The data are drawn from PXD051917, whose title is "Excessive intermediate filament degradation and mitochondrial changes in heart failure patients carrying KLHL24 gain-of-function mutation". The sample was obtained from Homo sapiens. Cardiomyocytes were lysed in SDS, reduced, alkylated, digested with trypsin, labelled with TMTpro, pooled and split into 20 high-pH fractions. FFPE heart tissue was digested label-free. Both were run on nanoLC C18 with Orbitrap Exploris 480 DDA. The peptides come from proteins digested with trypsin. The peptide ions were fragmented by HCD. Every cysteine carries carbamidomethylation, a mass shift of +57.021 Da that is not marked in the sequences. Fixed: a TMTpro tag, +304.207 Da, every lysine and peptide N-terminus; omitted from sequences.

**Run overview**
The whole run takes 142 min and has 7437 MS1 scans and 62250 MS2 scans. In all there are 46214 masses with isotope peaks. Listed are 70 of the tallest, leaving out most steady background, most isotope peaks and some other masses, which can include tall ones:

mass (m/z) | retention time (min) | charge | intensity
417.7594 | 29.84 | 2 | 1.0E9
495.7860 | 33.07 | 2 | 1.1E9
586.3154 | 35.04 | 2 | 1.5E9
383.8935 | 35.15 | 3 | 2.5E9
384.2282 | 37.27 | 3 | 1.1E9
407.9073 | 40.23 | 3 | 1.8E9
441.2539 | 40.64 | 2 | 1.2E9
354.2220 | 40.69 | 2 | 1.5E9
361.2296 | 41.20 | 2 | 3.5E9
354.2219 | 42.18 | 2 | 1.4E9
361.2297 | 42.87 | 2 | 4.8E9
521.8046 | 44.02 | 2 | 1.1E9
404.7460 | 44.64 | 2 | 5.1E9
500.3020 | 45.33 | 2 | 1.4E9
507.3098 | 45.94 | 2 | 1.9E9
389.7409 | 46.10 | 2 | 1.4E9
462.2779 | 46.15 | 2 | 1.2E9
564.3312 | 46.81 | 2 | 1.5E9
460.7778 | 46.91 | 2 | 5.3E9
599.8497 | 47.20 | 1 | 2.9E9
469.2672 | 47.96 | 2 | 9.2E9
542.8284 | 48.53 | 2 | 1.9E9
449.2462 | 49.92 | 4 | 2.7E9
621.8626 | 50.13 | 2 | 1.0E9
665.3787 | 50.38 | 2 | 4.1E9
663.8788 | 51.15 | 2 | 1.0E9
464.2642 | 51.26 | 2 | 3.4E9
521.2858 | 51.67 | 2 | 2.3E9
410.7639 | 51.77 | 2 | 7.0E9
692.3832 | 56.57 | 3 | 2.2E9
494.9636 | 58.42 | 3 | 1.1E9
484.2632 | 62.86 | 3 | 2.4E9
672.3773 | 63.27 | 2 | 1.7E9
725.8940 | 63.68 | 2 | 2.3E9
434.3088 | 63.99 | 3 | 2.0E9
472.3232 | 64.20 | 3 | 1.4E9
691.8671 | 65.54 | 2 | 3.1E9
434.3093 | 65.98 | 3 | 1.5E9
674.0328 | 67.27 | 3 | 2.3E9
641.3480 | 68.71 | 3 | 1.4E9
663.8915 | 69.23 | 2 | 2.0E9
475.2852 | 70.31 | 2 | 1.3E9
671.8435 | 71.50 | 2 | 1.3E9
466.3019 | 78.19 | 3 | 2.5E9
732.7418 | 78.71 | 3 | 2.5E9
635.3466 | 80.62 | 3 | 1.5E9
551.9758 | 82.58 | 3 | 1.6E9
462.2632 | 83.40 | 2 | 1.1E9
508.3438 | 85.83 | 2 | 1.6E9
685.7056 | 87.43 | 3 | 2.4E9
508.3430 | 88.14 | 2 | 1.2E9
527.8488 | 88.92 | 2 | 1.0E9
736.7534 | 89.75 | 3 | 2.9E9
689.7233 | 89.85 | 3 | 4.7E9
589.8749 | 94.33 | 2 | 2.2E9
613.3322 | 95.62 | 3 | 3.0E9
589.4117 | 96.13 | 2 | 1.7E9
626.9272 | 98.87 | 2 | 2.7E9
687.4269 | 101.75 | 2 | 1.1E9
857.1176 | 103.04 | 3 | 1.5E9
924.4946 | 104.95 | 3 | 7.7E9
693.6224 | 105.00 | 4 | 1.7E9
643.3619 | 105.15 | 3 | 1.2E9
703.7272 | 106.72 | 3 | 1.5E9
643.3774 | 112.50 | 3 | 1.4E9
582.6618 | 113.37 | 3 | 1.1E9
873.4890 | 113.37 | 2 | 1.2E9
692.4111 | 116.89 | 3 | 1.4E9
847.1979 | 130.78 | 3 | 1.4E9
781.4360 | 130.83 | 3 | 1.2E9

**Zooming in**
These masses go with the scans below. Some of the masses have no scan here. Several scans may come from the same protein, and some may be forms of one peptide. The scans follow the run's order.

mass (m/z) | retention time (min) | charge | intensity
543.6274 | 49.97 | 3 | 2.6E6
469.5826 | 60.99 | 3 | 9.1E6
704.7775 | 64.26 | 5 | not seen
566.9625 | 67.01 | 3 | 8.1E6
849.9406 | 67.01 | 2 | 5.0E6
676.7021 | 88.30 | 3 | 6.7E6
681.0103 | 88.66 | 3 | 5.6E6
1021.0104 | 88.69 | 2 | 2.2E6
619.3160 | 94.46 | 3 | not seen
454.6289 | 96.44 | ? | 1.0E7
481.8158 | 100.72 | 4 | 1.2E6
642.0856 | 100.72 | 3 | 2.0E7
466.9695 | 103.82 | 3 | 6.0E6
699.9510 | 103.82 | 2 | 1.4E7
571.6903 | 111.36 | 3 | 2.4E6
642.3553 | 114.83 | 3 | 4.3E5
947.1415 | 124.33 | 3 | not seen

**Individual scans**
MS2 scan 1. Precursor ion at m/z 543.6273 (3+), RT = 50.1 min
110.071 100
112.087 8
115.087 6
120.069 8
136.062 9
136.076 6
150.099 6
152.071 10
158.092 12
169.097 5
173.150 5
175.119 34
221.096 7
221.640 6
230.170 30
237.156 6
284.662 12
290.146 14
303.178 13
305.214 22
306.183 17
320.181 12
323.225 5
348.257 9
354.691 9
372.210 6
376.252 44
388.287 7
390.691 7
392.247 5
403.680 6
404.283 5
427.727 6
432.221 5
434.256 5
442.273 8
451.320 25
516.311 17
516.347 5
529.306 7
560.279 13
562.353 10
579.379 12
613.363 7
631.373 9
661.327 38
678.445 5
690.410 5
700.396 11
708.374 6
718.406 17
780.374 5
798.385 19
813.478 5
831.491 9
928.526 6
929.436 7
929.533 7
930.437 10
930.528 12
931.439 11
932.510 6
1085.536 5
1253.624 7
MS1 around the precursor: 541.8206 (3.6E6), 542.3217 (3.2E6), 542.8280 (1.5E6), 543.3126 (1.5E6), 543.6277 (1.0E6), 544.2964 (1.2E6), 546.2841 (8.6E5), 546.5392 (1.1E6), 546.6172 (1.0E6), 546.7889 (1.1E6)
Assignments:
ion	m/z
y1	175.119
y3	303.178
y4	432.221
y5	560.279
y6	661.327
y7	798.385
y10	1085.536
y12	1253.624
b1	376.252
b4	631.373
b5	718.406
b6	831.491
y1-17	158.092
y7-18	780.374
y7-18^2	390.691
b4-18	613.363
b5-18	700.396
b6-18	813.478
a1	348.257
a3	516.347
a5	690.410
int. PA	169.097
H immonium	110.071
R-17 immonium	112.087
whole tag	305.214
Peptide call: APASSLHTQEAGR
Confidence: near certain, 99%
Source protein: Supervillin (SVIL, O95425)

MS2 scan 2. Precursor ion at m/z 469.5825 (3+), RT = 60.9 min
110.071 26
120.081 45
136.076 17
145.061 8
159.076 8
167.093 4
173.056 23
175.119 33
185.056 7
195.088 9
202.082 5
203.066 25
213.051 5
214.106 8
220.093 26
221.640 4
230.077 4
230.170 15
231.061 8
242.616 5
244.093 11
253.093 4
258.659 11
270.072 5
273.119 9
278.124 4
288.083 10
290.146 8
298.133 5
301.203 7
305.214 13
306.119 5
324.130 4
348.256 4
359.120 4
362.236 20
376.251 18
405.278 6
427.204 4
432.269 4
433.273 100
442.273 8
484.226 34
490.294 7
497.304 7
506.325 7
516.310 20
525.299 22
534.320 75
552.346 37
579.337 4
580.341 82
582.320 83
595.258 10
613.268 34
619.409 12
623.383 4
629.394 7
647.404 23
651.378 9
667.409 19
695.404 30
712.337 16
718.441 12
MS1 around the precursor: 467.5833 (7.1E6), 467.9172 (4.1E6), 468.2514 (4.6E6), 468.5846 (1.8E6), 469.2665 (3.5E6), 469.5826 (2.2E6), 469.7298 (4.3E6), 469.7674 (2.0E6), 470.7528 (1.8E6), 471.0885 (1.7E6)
Assignments:
ion	m/z
y1	175.119
y2	290.146
y3	427.204
y3^2	214.106
y4	484.226
y4^2	242.616
y5	613.268
y6	712.337
b1	362.236
b2	525.299
b3	582.320
b4	695.404
y2-17	273.119
y5-18	595.258
y5-18^2	298.133
a2	497.304
a4	667.409
int. EGH-18	306.119
int. EGH	324.130
H immonium	110.071
Y immonium	136.076
whole tag	305.214
Peptide call: GYGLVEGHDR
Confidence: near certain, 99%
Source protein: Supervillin (SVIL, O95425)

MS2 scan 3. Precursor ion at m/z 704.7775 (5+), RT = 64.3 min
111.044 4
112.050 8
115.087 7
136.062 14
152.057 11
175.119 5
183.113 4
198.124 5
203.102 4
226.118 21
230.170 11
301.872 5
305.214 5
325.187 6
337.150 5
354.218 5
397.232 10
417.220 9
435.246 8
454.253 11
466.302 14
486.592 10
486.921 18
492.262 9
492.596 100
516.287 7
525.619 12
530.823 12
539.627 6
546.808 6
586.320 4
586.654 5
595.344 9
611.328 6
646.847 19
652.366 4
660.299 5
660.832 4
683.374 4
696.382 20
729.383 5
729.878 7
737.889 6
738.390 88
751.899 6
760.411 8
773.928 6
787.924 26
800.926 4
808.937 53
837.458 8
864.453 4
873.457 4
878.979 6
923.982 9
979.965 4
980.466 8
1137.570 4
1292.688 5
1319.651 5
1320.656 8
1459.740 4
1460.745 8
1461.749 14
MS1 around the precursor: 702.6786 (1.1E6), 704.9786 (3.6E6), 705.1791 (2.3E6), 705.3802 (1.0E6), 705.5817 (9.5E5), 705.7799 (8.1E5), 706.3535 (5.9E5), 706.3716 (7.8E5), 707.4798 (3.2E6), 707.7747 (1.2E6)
Assignments:
ion	m/z
y1	175.119
y4	417.220
y6	660.299
y7^2	546.808
y8^2	611.328
y9	1292.688
y9^2	646.847
y10^2	696.382
y11^2	760.411
y12^2	808.937
y12^3	539.627
y13^2	873.457
y14^2	923.982
b3^2	466.302
b4^2	530.823
b4^3	354.218
b5^2	595.344
b5^3	397.232
b6^2	652.366
b6^3	435.246
b7^3	454.253
b8^2	738.390
b8^3	492.596
b9^2	787.924
b9^3	525.619
b10^2	837.458
y11-17^2	751.899
y13-18^2	864.453
b8-18^2	729.383
b8-17^2	729.878
b11-18^2	878.979
int. PQ-28	198.124
int. PQ	226.118
int. PQV	325.187
whole tag	305.214
Peptide call: KGHEENGDVVTEPQVAEKNEANGR
Confidence: near certain, 99%
Source protein: ATP-binding cassette sub-family F member 2 (ABCF2, Q9UG63)

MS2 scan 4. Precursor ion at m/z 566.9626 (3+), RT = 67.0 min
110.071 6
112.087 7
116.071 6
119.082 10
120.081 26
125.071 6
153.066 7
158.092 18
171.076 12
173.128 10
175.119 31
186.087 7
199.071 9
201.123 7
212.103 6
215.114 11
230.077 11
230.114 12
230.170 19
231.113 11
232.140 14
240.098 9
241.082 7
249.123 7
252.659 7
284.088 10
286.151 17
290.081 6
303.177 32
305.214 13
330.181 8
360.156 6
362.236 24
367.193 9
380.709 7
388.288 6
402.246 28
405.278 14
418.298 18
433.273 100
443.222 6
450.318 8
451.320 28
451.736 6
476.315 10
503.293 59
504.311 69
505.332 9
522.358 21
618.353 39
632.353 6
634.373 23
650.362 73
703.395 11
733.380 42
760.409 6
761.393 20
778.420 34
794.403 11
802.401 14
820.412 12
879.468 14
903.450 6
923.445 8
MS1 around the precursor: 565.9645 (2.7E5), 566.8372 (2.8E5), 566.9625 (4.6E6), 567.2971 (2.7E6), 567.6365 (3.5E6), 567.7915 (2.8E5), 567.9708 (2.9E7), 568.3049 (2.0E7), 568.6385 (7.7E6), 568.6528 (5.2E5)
Assignments:
ion	m/z
y1	175.119
y2	232.140
y3	303.177
y4	402.246
y5	503.293
y6	650.362
y7	778.420
y8	879.468
b1	362.236
b2	433.273
b3	504.311
b4	618.353
b5	733.380
b6	820.412
y1-17	158.092
y2-17	215.114
y3-17	286.151
y6-18	632.353
y7-18	760.409
y7-17	761.393
y7-18^2	380.709
b6-18	802.401
b7-18	903.450
a2	405.278
a3	476.315
int. TV-28	173.128
int. AN	186.087
int. TV	201.123
int. TQ-18	212.103
int. ND	230.077
int. TQ	230.114
int. FT-18	231.113
int. FT	249.123
R-17 immonium	112.087
F immonium	120.081
whole tag	305.214
Peptide call: GAANDSTQFTVAGR
Confidence: near certain, 99%
Source protein: Supervillin (SVIL, O95425)

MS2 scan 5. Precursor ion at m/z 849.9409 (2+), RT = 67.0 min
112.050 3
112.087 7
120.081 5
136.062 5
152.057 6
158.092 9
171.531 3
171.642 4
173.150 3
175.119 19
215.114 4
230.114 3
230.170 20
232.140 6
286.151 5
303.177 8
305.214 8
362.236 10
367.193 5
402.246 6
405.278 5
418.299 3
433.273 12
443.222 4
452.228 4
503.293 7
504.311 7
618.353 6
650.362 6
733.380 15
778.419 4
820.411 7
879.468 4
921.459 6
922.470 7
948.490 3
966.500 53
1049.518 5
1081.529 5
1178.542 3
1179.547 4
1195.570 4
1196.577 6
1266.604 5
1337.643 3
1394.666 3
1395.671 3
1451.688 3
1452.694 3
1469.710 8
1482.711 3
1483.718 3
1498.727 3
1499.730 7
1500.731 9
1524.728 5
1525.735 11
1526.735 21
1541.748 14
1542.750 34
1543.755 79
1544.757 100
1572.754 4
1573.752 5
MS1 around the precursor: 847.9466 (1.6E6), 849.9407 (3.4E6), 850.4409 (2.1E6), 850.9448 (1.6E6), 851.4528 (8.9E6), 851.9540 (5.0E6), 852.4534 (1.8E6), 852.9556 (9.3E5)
The same neutral mass as scan 4, in a different charge state and at about the same time. The peaks in common include scan 4's y1, y2, y3, y4, y5, y6, y7 and y8.
Assignments:
ion	m/z
y1	175.119
y2	232.140
y3	303.177
y4	402.246
y5	503.293
y6	650.362
y7	778.419
y8	879.468
y9	966.500
y10	1081.529
y11	1195.570
y12	1266.604
y13	1337.643
b1	362.236
b2	433.273
b3	504.311
b4	618.353
b5	733.380
b6	820.411
b7	921.459
b8	1049.518
b9	1196.577
y1-17	158.092
y2-17	215.114
y3-17	286.151
y9-18	948.490
y11-17	1178.542
a2	405.278
R-17 immonium	112.087
F immonium	120.081
whole tag	305.214
b7 isotope	922.470
Peptide call: GAANDSTQFTVAGR
Confidence: near certain, 99%
Source protein: Supervillin (SVIL, O95425)

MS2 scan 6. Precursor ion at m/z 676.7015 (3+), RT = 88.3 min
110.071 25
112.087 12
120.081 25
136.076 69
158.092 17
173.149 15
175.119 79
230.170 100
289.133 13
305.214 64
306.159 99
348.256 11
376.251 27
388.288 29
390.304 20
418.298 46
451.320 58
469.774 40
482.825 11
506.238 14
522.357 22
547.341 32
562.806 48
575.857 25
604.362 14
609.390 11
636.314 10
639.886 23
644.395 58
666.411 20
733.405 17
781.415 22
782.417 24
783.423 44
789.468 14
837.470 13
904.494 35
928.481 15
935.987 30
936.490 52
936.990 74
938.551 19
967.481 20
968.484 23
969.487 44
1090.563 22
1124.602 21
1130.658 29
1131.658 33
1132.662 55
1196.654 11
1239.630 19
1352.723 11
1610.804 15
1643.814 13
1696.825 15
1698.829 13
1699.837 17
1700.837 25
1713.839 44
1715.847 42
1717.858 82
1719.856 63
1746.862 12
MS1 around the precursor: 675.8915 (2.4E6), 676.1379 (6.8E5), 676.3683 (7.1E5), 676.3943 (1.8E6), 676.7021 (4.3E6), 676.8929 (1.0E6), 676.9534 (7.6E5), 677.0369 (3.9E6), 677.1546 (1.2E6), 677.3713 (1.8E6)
Assignments:
ion	m/z
y1	175.119
y2	306.159
y4	506.238
y5^2	469.774
y7	1124.602
y7^2	562.806
y8	1239.630
y9	1352.723
y11	1610.804
b1	418.298
b2	547.341
b4	789.468
b5	904.494
b7	1090.563
y1-17	158.092
y2-17	289.133
a1	390.304
R-17 immonium	112.087
whole tag	305.214
Peptide call: LEELDADKAEMR
Confidence: near certain, 99%
Source protein: ATP-binding cassette sub-family F member 2 (ABCF2, Q9UG63)

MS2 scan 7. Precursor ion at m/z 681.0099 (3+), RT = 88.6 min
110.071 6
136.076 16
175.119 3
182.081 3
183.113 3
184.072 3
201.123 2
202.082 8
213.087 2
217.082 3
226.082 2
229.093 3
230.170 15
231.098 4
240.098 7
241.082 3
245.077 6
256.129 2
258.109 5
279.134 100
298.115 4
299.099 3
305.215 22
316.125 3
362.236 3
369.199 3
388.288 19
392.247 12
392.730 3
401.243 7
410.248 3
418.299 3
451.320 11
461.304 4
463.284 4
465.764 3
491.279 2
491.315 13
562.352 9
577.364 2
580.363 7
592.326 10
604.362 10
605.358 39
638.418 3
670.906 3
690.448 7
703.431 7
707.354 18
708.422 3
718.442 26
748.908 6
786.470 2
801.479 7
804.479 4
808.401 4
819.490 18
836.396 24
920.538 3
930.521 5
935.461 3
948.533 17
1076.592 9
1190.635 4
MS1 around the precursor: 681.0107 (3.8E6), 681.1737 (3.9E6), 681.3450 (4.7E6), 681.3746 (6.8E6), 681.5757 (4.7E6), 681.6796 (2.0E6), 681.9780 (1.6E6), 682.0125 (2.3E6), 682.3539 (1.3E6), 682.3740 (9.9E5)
Assignments:
ion	m/z
y1	182.081
y2	279.134
b1	392.247
b2	491.315
b3	605.358
b4	718.442
b5	819.490
b6	948.533
b7	1076.592
b8	1190.635
b5-18	801.479
b6-18	930.521
a3	577.364
a4	690.448
a6	920.538
int. NS-18	184.072
int. NS	202.082
int. TE-18	213.087
int. NN	229.093
int. TE	231.098
int. EQ-18	240.098
int. EQ	258.109
int. NSN-18	298.115
int. NSN	316.125
Y immonium	136.076
whole tag	305.215
Peptide call: SVNLTEQNSNNSAVPY
Confidence: near certain, 99%
Source protein: Supervillin (SVIL, O95425)

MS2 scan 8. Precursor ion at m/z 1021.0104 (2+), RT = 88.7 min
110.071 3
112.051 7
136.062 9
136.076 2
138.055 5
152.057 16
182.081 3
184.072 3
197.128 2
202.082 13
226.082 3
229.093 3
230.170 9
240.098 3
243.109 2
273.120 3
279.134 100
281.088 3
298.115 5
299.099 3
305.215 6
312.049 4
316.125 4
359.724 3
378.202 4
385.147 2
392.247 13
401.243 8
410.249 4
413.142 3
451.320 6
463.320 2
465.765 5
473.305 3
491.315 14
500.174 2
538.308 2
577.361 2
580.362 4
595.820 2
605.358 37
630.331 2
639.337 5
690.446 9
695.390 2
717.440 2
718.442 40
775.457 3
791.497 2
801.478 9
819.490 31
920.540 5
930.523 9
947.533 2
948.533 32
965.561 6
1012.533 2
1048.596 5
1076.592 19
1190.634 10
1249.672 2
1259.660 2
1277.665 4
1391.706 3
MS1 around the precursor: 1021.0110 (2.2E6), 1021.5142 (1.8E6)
Same neutral mass as scan 7, at another charge and at about the same time. Recurring here: that scan's b3, b4, b5, b6, b7, b8, y1 and y2.
Assignments:
ion	m/z
y1	182.081
y2	279.134
y3	378.202
b1	392.247
b2	491.315
b3	605.358
b4	718.442
b5	819.490
b6	948.533
b7	1076.592
b8	1190.634
b9	1277.665
b10	1391.706
b2-18	473.305
b5-18	801.478
b6-18	930.523
b9-18	1259.660
a2	463.320
a3	577.361
a4	690.446
a5	791.497
a6	920.540
a7	1048.596
a9	1249.672
int. NS-18	184.072
int. VP	197.128
int. NS	202.082
int. NN	229.093
int. QN	243.109
int. NSA	273.120
int. NSN-18	298.115
int. NSN	316.125
Y immonium	136.076
whole tag	305.215
Peptide call: SVNLTEQNSNNSAVPY
Confidence: near certain, 99%
Source protein: Supervillin (SVIL, O95425)

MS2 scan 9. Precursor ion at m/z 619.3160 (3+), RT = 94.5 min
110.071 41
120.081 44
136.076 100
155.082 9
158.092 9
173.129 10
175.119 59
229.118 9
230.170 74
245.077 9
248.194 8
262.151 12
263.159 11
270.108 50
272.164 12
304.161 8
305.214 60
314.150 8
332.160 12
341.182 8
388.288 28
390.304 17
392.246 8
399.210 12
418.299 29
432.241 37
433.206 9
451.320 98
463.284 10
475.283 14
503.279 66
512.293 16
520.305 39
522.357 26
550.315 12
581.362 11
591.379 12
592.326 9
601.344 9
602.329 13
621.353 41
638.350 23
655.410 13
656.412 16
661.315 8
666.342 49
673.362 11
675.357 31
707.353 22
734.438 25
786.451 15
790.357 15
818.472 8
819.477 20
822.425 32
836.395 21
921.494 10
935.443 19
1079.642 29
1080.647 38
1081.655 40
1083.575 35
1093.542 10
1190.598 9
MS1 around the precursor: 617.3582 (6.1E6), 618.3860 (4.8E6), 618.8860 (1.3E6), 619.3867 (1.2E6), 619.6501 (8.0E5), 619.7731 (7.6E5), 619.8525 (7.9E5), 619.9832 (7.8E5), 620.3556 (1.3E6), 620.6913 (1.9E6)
Assignments:
ion	m/z
y1	175.119
y2	304.161
y3	433.206
y5	661.315
y6	790.357
b2	463.284
b3	550.315
b4	621.353
b5	734.438
y1-17	158.092
whole tag	305.214
Peptide call: GTSALMTVELDEER isolated at M+1
Confidence: very likely, 85%
Source protein: Supervillin (SVIL, O95425)

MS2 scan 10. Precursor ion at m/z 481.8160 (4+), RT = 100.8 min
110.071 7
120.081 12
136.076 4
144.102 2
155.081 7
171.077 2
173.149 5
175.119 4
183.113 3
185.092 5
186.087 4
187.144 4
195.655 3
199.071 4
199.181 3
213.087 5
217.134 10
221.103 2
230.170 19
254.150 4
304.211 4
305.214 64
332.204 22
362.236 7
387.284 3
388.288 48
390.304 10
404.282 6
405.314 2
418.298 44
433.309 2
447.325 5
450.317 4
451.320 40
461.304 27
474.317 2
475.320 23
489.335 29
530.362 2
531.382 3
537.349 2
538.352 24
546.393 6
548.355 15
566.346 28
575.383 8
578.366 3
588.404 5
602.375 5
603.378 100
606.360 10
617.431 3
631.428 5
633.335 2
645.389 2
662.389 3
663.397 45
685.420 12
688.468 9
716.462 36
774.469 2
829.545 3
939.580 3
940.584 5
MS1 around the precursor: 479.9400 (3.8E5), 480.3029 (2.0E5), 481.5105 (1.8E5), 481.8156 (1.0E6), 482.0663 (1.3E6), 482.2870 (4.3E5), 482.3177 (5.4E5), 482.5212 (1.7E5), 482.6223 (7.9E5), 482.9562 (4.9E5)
Assignments:
ion	m/z
y1	451.320
y2	566.346
y3	663.397
y3^2	332.204
y4^2	548.355
b1	418.298
b2	489.335
b3	603.378
b4	716.462
b5	829.545
b6^2	631.428
y1-18	433.309
y3-18	645.389
a1	390.304
a3	575.383
a4	688.468
int. PD-28	185.092
int. AN	186.087
int. PD	213.087
int. KP	530.362
int. LK	546.393
whole tag	305.214
Peptide call: IANLLKPDK
Confidence: near certain, 99%
Source protein: Retinol-binding protein 1 (RBP1, P09455)

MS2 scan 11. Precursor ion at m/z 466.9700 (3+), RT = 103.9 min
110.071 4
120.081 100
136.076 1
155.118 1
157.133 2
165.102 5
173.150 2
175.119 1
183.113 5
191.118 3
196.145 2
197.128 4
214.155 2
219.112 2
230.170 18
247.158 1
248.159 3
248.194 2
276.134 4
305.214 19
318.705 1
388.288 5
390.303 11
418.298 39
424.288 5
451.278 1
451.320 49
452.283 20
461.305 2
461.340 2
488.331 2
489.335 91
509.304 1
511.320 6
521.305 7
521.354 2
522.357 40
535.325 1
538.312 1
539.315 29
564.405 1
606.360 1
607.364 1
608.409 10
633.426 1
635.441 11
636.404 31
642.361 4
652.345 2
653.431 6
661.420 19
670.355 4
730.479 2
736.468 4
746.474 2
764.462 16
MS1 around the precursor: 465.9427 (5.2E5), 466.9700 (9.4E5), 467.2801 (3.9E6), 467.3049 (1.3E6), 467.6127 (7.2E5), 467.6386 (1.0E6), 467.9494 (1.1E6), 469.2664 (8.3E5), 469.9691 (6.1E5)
Assignments:
ion	m/z
y1	451.320
y2	522.357
y3	635.441
b1	418.298
b2	489.335
b3	636.404
b4	764.462
y4-17	746.474
a1	390.303
a2	461.340
a3	608.409
a4	736.468
int. AF-28	191.118
int. AF	219.112
int. FQ	276.134
F immonium	120.081
whole tag	305.214
Peptide call: IAFQLAK
Confidence: near certain, 98%
Source protein: Supervillin (SVIL, O95425)

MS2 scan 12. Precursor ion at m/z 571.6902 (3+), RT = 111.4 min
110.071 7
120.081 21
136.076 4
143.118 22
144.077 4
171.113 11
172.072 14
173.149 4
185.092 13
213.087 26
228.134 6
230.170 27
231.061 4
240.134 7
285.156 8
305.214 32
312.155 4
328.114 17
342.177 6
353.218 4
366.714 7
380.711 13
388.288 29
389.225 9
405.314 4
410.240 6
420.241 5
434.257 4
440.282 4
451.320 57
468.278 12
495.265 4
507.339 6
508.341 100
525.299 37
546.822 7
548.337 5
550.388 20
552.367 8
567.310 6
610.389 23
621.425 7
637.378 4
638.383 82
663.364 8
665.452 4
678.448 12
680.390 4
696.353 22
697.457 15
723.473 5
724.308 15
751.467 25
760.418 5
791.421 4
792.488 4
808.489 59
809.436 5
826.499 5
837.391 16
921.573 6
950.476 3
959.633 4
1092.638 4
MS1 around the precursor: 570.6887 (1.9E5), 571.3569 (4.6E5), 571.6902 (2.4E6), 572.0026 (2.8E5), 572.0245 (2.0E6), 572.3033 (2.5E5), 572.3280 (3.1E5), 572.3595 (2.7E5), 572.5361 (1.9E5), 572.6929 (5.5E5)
Assignments:
ion	m/z
y1	451.320
y2	508.341
y3	621.425
y4	678.448
y5	792.488
b1	468.278
b2	525.299
b3	638.383
b4	751.467
b5	808.489
b6	921.573
b8	1092.638
a1	440.282
a3	610.389
a4	723.473
int. GL-28	143.118
int. NG-28	144.077
int. GL	171.113
int. NG	172.072
int. LN	228.134
int. GLN	285.156
int. GLNG	342.177
Y immonium	136.076
whole tag	305.214
Peptide call: YGLIGLNGIGK
Confidence: near certain, 99%
Source protein: ATP-binding cassette sub-family F member 2 (ABCF2, Q9UG63)

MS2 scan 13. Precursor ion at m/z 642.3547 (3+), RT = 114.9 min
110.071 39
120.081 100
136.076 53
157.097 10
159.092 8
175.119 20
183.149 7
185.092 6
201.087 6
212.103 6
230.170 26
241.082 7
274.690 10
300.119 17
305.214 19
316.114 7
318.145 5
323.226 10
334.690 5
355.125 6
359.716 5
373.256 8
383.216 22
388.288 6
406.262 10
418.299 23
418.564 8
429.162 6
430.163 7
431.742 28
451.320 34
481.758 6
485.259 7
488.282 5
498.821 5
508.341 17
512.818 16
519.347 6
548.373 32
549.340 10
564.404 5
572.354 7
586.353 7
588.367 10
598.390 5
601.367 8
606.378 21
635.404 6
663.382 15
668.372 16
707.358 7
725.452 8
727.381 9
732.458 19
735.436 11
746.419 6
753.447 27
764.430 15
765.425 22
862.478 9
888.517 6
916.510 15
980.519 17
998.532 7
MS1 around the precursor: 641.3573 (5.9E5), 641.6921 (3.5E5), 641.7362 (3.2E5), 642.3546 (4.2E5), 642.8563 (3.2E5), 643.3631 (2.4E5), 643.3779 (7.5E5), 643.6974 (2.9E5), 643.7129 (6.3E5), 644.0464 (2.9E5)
Assignments:
ion	m/z
y1	451.320
y2	508.341
y3	668.372
y3^2	334.690
y4	765.425
y4^2	383.216
y5	862.478
y5^2	431.742
b1	406.262
b2	519.347
b3	606.378
b4	753.447
b5	916.510
b3-18	588.367
b4-18	735.436
a4	725.452
a5	888.517
F immonium	120.081
Y immonium	136.076
whole tag	305.214
Peptide call: TLSFYFPPCGK
Confidence: near certain, 99%
Source protein: ATP-binding cassette sub-family F member 2 (ABCF2, Q9UG63)

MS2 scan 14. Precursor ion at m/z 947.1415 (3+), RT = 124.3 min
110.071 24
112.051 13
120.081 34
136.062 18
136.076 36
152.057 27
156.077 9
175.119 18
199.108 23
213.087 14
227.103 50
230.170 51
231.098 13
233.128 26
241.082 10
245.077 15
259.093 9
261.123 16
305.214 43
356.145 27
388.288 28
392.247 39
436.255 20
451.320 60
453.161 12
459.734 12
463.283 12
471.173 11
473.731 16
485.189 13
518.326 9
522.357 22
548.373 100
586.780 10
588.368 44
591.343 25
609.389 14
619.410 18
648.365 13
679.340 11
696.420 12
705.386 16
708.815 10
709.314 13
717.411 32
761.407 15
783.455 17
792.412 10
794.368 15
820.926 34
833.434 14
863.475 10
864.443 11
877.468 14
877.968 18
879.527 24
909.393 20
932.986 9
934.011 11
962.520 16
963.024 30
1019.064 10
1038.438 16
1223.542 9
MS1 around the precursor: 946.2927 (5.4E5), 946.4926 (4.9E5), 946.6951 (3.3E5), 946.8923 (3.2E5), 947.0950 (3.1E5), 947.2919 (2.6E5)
Assignments:
ion	m/z
y1	451.320
y2	548.373
y3	619.410
y5	879.527
b1	392.247
b3	588.368
b4	717.411
b5	864.443
b8	1223.542
F immonium	120.081
Y immonium	136.076
whole tag	305.214
Peptide call: SPVEM[Oxidation]DEDFDVIFDPYAPK isolated at M+1
Confidence: near certain, 99%
Source protein: Supervillin (SVIL, O95425)

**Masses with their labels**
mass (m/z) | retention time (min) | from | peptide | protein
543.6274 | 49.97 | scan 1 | APASSLHTQEAGR | SVIL
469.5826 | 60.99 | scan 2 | GYGLVEGHDR | SVIL
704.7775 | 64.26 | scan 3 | KGHEENGDVVTEPQVAEKNEANGR | ABCF2
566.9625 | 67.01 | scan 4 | GAANDSTQFTVAGR | SVIL
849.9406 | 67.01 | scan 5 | GAANDSTQFTVAGR | SVIL
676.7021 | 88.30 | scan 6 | LEELDADKAEMR | ABCF2
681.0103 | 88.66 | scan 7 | SVNLTEQNSNNSAVPY | SVIL
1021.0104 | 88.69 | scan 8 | SVNLTEQNSNNSAVPY | SVIL
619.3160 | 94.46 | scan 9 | GTSALMTVELDEER isolated at M+1 | SVIL
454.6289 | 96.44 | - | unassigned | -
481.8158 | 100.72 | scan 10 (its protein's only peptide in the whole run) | IANLLKPDK | RBP1 (rests on one peptide)
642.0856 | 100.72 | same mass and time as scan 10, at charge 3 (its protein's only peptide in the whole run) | IANLLKPDK | RBP1 (rests on one peptide)
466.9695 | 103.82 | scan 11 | IAFQLAK | SVIL
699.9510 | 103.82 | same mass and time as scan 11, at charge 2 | IAFQLAK | SVIL
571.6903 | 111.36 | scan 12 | YGLIGLNGIGK | ABCF2
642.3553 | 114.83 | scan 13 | TLSFYFPPCGK | ABCF2
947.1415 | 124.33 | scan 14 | SPVEM[Oxidation]DEDFDVIFDPYAPK isolated at M+1 | SVIL

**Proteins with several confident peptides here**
- Scans 1, 2, 4, 5, 7, 8, 9, 11 and 14: 7 peptides of Supervillin (SVIL, O95425). These scans cover residues 1155-1167, 1204-1217, 1322-1340, 1425-1440, 1618-1624, 1735-1744 and 1827-1840 of its 2214 residues.
- Scans 3, 6, 12 and 13: 4 peptides of ATP-binding cassette sub-family F member 2 (ABCF2, Q9UG63). These scans cover residues 25-48, 114-124, 196-207 and 380-390 of its 623 residues.